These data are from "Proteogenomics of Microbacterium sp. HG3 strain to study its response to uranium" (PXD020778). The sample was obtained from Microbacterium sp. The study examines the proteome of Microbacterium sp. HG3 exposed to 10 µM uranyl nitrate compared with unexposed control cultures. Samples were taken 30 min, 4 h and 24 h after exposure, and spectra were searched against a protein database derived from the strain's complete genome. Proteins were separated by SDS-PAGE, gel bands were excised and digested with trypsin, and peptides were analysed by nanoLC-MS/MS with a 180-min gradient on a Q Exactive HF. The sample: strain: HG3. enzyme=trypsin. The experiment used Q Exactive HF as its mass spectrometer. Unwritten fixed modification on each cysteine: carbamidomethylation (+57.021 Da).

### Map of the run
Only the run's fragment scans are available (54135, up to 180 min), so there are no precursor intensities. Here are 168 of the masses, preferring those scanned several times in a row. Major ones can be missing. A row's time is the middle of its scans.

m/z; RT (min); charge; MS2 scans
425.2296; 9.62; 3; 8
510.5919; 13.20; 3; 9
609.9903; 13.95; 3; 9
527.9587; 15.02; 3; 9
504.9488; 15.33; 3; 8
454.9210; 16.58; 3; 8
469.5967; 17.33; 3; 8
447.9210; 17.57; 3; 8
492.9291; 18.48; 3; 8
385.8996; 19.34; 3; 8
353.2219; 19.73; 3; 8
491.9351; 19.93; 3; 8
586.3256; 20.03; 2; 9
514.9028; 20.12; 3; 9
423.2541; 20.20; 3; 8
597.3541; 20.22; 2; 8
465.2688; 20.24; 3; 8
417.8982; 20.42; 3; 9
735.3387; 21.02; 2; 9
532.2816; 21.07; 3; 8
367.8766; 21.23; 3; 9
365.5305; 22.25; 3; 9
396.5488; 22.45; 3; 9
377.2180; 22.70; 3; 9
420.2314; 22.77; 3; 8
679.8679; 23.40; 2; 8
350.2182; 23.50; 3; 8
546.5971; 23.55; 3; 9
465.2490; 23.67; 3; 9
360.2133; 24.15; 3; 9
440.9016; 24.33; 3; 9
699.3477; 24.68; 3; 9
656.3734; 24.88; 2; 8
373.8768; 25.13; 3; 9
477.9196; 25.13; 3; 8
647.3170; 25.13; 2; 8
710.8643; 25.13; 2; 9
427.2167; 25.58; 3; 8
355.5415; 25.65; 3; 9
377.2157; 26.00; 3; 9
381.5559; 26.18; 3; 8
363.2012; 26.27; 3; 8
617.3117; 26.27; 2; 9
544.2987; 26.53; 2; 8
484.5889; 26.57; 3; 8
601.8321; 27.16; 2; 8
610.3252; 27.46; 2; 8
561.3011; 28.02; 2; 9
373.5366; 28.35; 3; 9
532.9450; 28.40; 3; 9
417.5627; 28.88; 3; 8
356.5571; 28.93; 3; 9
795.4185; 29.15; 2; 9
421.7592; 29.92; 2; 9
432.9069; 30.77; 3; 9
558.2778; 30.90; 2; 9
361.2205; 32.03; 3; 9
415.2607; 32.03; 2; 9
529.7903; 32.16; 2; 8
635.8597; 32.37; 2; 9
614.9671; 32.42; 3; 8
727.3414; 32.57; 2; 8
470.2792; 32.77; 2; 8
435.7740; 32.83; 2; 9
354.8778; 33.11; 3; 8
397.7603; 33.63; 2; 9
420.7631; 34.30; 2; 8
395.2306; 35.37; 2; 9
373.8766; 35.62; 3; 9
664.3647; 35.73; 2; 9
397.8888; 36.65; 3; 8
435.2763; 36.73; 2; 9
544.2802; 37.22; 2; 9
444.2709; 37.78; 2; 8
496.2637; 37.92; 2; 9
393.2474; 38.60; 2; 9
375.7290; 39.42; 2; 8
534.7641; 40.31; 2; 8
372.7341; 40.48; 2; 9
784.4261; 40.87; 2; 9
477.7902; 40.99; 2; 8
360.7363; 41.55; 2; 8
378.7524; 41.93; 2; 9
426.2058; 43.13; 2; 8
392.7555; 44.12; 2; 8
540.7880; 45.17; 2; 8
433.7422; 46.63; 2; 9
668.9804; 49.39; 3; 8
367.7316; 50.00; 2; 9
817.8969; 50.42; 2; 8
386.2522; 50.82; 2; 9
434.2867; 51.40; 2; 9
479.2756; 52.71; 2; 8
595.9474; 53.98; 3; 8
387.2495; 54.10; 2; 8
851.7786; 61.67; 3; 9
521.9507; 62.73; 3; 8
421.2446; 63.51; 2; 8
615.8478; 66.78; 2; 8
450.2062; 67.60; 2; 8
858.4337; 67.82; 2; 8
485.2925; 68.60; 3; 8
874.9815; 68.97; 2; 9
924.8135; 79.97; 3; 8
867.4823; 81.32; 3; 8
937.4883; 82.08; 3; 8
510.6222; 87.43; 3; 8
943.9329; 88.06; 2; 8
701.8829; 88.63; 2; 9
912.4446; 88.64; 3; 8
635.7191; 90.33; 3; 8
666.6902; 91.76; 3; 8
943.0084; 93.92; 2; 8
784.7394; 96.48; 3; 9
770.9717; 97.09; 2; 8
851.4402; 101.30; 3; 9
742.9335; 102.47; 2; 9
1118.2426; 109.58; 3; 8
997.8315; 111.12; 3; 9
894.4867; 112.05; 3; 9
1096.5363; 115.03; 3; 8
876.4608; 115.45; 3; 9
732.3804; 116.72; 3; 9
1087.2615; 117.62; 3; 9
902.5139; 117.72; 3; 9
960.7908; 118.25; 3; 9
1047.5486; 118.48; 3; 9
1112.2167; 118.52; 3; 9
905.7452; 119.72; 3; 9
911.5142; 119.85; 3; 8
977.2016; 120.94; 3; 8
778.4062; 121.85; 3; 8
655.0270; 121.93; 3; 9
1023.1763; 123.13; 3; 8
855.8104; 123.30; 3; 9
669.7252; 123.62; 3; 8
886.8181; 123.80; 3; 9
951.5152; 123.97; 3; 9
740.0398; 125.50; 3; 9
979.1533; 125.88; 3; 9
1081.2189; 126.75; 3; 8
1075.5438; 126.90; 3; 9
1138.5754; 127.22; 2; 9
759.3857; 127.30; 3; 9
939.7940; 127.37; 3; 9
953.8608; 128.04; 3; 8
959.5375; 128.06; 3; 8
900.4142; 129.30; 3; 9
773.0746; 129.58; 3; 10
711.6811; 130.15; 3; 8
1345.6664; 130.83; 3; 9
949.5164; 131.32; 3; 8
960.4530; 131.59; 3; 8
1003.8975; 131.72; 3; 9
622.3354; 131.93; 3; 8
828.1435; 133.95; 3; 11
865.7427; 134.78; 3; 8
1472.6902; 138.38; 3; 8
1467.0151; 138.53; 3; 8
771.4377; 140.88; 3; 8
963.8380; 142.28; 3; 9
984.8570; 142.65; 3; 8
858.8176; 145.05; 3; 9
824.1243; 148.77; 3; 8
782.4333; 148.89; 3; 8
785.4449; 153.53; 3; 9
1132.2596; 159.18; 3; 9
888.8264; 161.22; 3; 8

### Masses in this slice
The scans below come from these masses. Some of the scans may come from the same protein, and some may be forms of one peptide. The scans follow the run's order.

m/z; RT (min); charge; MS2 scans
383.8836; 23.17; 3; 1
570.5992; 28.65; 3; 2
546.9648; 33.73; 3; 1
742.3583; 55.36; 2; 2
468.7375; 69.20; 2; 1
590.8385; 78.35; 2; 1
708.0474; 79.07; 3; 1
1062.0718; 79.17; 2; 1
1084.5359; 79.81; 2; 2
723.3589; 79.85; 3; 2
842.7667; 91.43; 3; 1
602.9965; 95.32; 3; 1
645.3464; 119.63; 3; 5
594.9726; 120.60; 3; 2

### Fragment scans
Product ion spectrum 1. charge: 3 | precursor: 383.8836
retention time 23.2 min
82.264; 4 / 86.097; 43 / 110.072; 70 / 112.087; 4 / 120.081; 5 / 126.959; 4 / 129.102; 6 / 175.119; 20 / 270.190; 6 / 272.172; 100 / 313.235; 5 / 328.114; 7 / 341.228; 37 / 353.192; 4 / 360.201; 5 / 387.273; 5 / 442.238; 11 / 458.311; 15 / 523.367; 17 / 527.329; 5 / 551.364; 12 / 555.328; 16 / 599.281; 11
Leading candidate: LRAPLPDDPR (prob. 0.99)
Explained peaks: [(86.097, "imm. L/I"), (112.087, "imm. R-NH3"), (175.119, "y1"), (270.190, "b2"), (272.172, "y2"), (313.235, "a3"), (328.114, "int. PDD"), (341.228, "b3"), (523.367, "a5"), (551.364, "b5"), (599.281, "y5")]
Probable co-eluting peptide: RLDGIHALVR (3+, m/z 383.90): y3 387.273, b4 442.238, y4 458.311, b5 555.328

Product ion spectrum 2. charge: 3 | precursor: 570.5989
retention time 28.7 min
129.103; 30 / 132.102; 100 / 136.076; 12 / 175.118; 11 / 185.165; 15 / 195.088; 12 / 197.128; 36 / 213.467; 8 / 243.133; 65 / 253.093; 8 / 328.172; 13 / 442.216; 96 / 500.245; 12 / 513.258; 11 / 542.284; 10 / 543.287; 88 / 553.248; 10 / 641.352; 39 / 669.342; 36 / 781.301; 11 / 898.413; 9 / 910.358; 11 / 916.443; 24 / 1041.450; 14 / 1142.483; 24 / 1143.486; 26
Leading candidate: RGNNAGVNDEDHGIEL (prob. 0.90)
Explained peaks: [(132.102, "y1"), (195.088, "int. HG"), (243.133, "y2-H2O"), (253.093, "int. DH"), (328.172, "b3"), (442.216, "b4"), (513.258, "b5"), (553.248, "b6-NH3"), (641.352, "a7"), (669.342, "b7"), (898.413, "b9"), (1041.450, "y9"), (1142.483, "b11"), (1143.486, "b11 isotope")]

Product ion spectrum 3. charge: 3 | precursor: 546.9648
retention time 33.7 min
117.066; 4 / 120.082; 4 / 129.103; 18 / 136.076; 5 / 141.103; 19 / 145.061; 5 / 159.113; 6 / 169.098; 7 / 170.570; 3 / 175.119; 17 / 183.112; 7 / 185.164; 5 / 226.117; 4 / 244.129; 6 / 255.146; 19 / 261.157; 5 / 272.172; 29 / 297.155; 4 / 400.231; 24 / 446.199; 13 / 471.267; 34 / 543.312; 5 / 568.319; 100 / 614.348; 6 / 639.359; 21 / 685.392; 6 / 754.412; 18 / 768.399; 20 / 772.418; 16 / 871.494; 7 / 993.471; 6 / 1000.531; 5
Leading candidate: KDVSLAASVEAPAGAPR (prob. 0.99)
Explained peaks: [(141.103, "int. AP-CO"), (169.098, "int. AP"), (175.119, "y1"), (226.117, "b2-H2O"), (244.129, "b2"), (255.146, "y2-NH3"), (272.172, "y2"), (297.155, "int. APAG"), (400.231, "y4"), (471.267, "y5"), (543.312, "b5"), (568.319, "y6"), (614.348, "b6"), (639.359, "y7"), (685.392, "b7"), (754.412, "b8-H2O"), (768.399, "y8"), (772.418, "b8"), (871.494, "b9"), (1000.531, "b10")]

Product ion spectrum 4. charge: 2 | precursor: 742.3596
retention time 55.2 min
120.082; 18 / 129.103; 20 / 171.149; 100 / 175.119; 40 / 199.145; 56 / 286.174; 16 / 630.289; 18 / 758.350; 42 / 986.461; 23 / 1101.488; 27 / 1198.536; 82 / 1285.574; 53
Leading candidate: VVSPDDLQYYER (prob. 0.99)
Explained peaks: [(171.149, "a2"), (175.119, "y1"), (199.145, "b2"), (286.174, "b3"), (630.289, "y4"), (758.350, "y5"), (986.461, "y7"), (1101.488, "y8"), (1198.536, "y9"), (1285.574, "y10")]

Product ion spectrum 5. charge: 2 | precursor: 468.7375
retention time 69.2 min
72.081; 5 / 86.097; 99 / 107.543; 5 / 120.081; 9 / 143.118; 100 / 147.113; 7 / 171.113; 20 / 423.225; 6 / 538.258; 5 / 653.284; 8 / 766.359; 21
Leading candidate: GLLDDFEK (prob. 0.99)
Explained peaks: [(86.097, "imm. L/I"), (120.081, "imm. F"), (143.118, "a2"), (147.113, "y1"), (171.113, "b2"), (423.225, "y3"), (538.258, "y4"), (653.284, "y5"), (766.359, "y6")]

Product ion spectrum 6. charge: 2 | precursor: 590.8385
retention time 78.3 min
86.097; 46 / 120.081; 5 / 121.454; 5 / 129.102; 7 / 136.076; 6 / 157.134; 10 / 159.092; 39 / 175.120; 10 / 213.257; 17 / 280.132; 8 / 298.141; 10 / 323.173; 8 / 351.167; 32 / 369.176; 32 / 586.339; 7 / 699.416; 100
Leading candidate: [-17.0265]-QVSALPVSQLR (prob. 0.90)
Explained peaks: [(86.097, "imm. L/I"), (175.120, "y1"), (280.132, "b3-H2O"), (298.141, "b3"), (351.167, "b4-H2O"), (369.176, "b4"), (699.416, "y6")]

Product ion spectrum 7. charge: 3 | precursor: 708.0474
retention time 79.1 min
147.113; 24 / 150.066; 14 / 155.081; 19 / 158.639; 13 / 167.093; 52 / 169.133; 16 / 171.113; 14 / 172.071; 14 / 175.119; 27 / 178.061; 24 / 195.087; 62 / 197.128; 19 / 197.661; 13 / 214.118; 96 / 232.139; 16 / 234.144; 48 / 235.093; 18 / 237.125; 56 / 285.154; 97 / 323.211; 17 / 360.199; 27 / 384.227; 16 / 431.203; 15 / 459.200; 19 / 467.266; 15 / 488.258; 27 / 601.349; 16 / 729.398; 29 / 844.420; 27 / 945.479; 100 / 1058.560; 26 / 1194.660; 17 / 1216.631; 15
Leading candidate: VNAVTPGPVASAITDQLQGAGR (prob. 0.99)
Explained peaks: [(155.081, "int. PG"), (169.133, "int. PV-CO"), (171.113, "int. AV"), (175.119, "y1"), (197.128, "int. PV"), (214.118, "b2"), (232.139, "y2"), (285.154, "b3"), (360.199, "y4"), (384.227, "b4"), (467.266, "b5-H2O"), (488.258, "y5"), (601.349, "y6"), (729.398, "y7"), (844.420, "y8"), (945.479, "y9"), (1058.560, "y10"), (1216.631, "y12")]

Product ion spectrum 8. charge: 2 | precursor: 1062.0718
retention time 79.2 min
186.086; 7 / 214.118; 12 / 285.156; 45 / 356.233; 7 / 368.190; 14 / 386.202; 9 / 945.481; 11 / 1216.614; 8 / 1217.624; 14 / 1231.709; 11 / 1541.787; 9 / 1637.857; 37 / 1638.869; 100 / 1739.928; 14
Leading candidate: VNAVTPGPVASAITDQLQGAGR via the M+1 peak (prob. 0.60)
Explained peaks: [(186.086, "int. GAG"), (214.118, "b2"), (285.156, "b3"), (386.202, "int. NAVT"), (945.481, "y9"), (1637.857, "y17"), (1638.869, "y17 isotope")]

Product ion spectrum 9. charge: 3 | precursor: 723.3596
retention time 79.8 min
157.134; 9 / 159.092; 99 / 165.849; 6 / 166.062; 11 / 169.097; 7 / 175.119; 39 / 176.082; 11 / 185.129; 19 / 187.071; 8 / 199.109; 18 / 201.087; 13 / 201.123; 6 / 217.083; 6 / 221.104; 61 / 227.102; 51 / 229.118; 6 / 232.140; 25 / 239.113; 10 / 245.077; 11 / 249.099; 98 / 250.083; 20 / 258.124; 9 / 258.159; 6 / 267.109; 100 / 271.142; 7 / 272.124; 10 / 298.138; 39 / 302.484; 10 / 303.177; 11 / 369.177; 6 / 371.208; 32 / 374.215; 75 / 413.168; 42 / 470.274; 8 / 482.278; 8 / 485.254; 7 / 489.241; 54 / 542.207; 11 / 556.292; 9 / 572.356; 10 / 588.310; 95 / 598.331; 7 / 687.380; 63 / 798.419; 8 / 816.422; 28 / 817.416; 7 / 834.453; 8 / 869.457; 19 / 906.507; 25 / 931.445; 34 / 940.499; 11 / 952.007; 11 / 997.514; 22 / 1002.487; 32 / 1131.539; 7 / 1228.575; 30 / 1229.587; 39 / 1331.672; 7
Leading candidate: IAWVGAAAEAPEADEVVDAAGR (prob. 0.99)
Explained peaks: [(157.134, "a2"), (159.092, "imm. W"), (169.097, "int. AP"), (175.119, "y1"), (185.129, "b2"), (187.071, "int. AD"), (199.109, "int. PE-CO"), (201.087, "int. AE"), (201.123, "int. EV-CO"), (217.083, "int. DE-CO"), (227.102, "int. PE"), (229.118, "int. EV"), (232.140, "y2"), (245.077, "int. DE"), (258.124, "int. AW"), (271.142, "int. GAAA"), (272.124, "int. AAE"), (298.138, "int. EAP"), (303.177, "y3"), (369.177, "int. AEAP"), (371.208, "b3"), (374.215, "y4"), (413.168, "int. PEAD"), (470.274, "b4"), (489.241, "y5"), (542.207, "int. PEADE"), (588.310, "y6"), (598.331, "b6"), (687.380, "y7"), (798.419, "y8-H2O"), (816.422, "y8"), (869.457, "b9"), (931.445, "y9"), (940.499, "b10"), (1002.487, "y10"), (1131.539, "y11"), (1228.575, "y12"), (1229.587, "y12 isotope")]

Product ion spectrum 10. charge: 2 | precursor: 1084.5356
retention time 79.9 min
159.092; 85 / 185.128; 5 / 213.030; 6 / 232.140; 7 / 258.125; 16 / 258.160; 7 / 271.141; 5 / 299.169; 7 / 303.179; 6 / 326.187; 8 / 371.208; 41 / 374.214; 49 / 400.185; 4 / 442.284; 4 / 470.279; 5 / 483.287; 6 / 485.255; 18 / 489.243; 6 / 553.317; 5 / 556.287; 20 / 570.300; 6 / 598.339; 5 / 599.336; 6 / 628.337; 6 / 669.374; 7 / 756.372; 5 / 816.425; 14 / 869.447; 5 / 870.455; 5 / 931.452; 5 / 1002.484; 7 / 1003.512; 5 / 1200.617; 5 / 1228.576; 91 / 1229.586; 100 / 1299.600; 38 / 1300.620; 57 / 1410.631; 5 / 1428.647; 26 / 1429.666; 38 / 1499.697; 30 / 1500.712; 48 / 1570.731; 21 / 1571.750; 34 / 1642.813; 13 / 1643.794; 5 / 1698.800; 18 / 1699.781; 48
Same neutral mass as scan 9, in a different charge state and at about the same time. Recurring here: scan 9's y2, y3, y4, y5, y8, y9, y10 and y12.
Leading candidate: IAWVGAAAEAPEADEVVDAAGR (prob. 0.99)
Explained peaks: [(159.092, "imm. W"), (185.128, "b2"), (232.140, "y2"), (258.125, "int. AW"), (271.141, "int. GAAA"), (299.169, "int. VGAA"), (303.179, "y3"), (371.208, "b3"), (374.214, "y4"), (442.284, "a4"), (470.279, "b4"), (489.243, "y5"), (570.300, "y6-H2O"), (598.339, "b6"), (669.374, "b7"), (816.425, "y8"), (869.447, "b9"), (870.455, "b9 isotope"), (931.452, "y9"), (1002.484, "y10"), (1228.576, "y12"), (1229.586, "y12 isotope"), (1299.600, "y13"), (1410.631, "y14-H2O"), (1428.647, "y14"), (1499.697, "y15"), (1500.712, "y15 isotope"), (1570.731, "y16"), (1698.800, "y18")]

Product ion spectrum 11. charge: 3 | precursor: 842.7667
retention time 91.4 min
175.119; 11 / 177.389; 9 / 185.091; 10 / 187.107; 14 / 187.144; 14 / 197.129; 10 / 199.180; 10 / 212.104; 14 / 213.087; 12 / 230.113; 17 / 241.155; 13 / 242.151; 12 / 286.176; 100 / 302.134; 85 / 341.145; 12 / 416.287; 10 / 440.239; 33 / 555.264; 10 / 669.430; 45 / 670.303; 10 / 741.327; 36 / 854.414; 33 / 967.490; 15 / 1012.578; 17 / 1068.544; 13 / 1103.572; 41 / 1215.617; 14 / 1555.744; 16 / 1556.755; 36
Leading candidate: TALIQTIETPDGAFTILADDHQR (prob. 0.99)
Explained peaks: [(175.119, "y1"), (185.091, "int. PD-CO"), (212.104, "int. QT-H2O"), (213.087, "int. PD"), (230.113, "int. QT"), (242.151, "int. IQ"), (286.176, "b3"), (341.145, "int. PDGA"), (440.239, "y3"), (555.264, "y4"), (670.303, "y5"), (741.327, "y6"), (854.414, "y7"), (967.490, "y8"), (1068.544, "y9"), (1103.572, "b21-H2O 2+"), (1215.617, "y10"), (1555.744, "y14")]

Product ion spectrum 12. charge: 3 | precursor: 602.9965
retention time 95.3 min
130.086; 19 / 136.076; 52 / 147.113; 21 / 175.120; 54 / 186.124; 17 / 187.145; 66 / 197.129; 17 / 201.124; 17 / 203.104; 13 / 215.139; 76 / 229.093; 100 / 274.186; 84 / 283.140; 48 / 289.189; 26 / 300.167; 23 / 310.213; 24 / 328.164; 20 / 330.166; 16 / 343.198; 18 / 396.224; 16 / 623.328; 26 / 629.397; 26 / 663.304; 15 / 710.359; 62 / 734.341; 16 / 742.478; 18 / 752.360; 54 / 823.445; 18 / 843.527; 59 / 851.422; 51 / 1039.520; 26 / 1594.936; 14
Leading candidate: GGNVLTLLSELSPHDVR (prob. 0.99)
Explained peaks: [(175.120, "y1"), (229.093, "b3"), (274.186, "y2"), (300.167, "a4"), (328.164, "b4"), (330.166, "int. LSE"), (623.328, "y5"), (710.359, "y6"), (823.445, "y7"), (1039.520, "y9")]

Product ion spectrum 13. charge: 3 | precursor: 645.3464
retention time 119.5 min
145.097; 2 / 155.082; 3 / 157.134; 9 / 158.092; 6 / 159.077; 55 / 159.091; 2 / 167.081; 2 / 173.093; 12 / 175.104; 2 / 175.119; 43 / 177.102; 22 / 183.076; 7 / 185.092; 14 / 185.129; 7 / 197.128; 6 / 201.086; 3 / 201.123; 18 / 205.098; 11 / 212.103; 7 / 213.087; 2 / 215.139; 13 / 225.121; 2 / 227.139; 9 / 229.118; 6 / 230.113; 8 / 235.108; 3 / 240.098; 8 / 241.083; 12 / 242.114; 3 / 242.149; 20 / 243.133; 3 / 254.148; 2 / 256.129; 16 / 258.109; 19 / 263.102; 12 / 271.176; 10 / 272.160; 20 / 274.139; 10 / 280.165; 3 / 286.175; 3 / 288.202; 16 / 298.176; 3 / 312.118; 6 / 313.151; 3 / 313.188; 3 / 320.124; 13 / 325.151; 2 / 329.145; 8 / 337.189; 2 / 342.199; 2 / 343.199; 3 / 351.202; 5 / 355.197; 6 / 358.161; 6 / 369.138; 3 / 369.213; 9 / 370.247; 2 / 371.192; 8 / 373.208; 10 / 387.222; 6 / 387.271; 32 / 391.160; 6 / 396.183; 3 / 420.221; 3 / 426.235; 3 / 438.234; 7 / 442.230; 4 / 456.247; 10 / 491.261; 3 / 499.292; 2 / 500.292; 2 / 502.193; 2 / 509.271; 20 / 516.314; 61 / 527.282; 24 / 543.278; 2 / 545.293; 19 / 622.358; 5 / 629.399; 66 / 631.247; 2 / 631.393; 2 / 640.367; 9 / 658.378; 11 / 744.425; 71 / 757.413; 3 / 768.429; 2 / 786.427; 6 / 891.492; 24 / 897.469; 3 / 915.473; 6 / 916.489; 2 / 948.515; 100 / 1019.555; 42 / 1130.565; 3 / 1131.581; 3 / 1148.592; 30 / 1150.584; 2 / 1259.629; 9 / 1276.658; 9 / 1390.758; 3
Leading candidate: SALTTALQEAGFDIEVLR (prob. 0.99)
Explained peaks: [(145.097, "int. TA-CO"), (155.082, "int. TA-H2O"), (157.134, "int. AL-CO"), (158.092, "y1-NH3"), (159.077, "b2"), (173.093, "int. TA"), (175.119, "y1"), (177.102, "int. GF-CO"), (183.076, "int. EA-H2O"), (185.129, "int. AL"), (197.128, "int. LT-H2O"), (201.086, "int. EA"), (201.123, "int. DI-CO"), (205.098, "int. GF"), (215.139, "int. LT"), (225.121, "int. IE-H2O"), (229.118, "int. DI"), (230.113, "int. QE-CO"), (235.108, "int. FD-CO"), (240.098, "int. QE-H2O"), (242.149, "int. LQ"), (243.133, "int. IE"), (254.148, "b3-H2O"), (256.129, "int. TTA-H2O"), (258.109, "int. QE"), (263.102, "int. FD"), (271.176, "y2-NH3"), (272.160, "b3"), (274.139, "int. TTA"), (286.175, "int. ALT"), (288.202, "y2"), (313.188, "int. ALQ"), (320.124, "int. GFD"), (329.145, "int. QEA"), (355.197, "b4-H2O"), (358.161, "int. DIE"), (370.247, "y3-NH3"), (371.192, "int. LQE"), (373.208, "b4"), (387.222, "int. ALTT"), (387.271, "y3"), (391.160, "int. AGFD"), (442.230, "int. ALQE"), (456.247, "b5-H2O"), (499.292, "y4-NH3"), (516.314, "y4"), (527.282, "b6-H2O"), (545.293, "b6"), (629.399, "y5"), (640.367, "b7-H2O"), (658.378, "b7"), (744.425, "y6"), (768.429, "b8-H2O"), (891.492, "y7"), (897.469, "b9-H2O"), (915.473, "b9"), (948.515, "y8"), (1019.555, "y9"), (1148.592, "y10"), (1259.629, "y11-NH3"), (1276.658, "y11")]

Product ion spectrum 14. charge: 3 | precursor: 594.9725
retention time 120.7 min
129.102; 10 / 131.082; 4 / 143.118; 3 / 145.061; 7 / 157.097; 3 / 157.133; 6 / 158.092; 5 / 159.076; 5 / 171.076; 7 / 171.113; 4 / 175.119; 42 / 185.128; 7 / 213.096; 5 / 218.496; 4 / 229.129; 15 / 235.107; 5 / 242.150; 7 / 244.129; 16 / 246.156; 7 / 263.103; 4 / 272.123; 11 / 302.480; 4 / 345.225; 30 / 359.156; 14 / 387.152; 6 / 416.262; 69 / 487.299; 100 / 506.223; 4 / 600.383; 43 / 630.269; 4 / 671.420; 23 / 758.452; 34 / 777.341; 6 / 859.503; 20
Leading candidate: SGVDGVDFFTSAIAAVAR (prob. 0.99)
Explained peaks: [(129.102, "int. GV-CO"), (131.082, "int. SA-CO"), (143.118, "int. AV-CO"), (145.061, "b2"), (157.097, "int. GV"), (157.133, "int. AI-CO"), (158.092, "y1-NH3"), (159.076, "int. SA"), (171.113, "int. AV"), (175.119, "y1"), (185.128, "int. AI"), (229.129, "y2-NH3"), (235.107, "int. DF-CO"), (242.150, "int. AAV"), (244.129, "b3"), (246.156, "y2"), (263.103, "int. DF"), (272.123, "int. GVD"), (345.225, "y3"), (359.156, "b4"), (387.152, "int. DGVD"), (416.262, "y4"), (487.299, "y5"), (600.383, "y6"), (630.269, "b7"), (671.420, "y7"), (758.452, "y8"), (777.341, "b8"), (859.503, "y9")]

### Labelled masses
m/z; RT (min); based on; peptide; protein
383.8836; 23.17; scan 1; LRAPLPDDPR; -
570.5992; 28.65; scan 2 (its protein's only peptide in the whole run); RGNNAGVNDEDHGIEL; Uncharacterized protein (A0ACD4B816) (rests on one peptide)
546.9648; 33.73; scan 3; KDVSLAASVEAPAGAPR; -
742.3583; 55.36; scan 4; VVSPDDLQYYER; -
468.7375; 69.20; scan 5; GLLDDFEK; Sugar ABC transporter substrate-binding protein (A0AAD3ZYM7)
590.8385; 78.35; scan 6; [-17.0265]-QVSALPVSQLR; -
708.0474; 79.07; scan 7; VNAVTPGPVASAITDQLQGAGR; SDR family oxidoreductase (A0AAD3ZXL1)
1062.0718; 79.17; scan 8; VNAVTPGPVASAITDQLQGAGR via the M+1 peak (uncertain); SDR family oxidoreductase (A0AAD3ZXL1), if the peptide is right
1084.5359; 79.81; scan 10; IAWVGAAAEAPEADEVVDAAGR; -
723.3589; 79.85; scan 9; IAWVGAAAEAPEADEVVDAAGR; -
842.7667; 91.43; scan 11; TALIQTIETPDGAFTILADDHQR; -
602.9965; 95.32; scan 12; GGNVLTLLSELSPHDVR; IclR family transcriptional regulator (A0AAJ5SI93)
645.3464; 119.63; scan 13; SALTTALQEAGFDIEVLR; -
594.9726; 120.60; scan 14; SGVDGVDFFTSAIAAVAR; -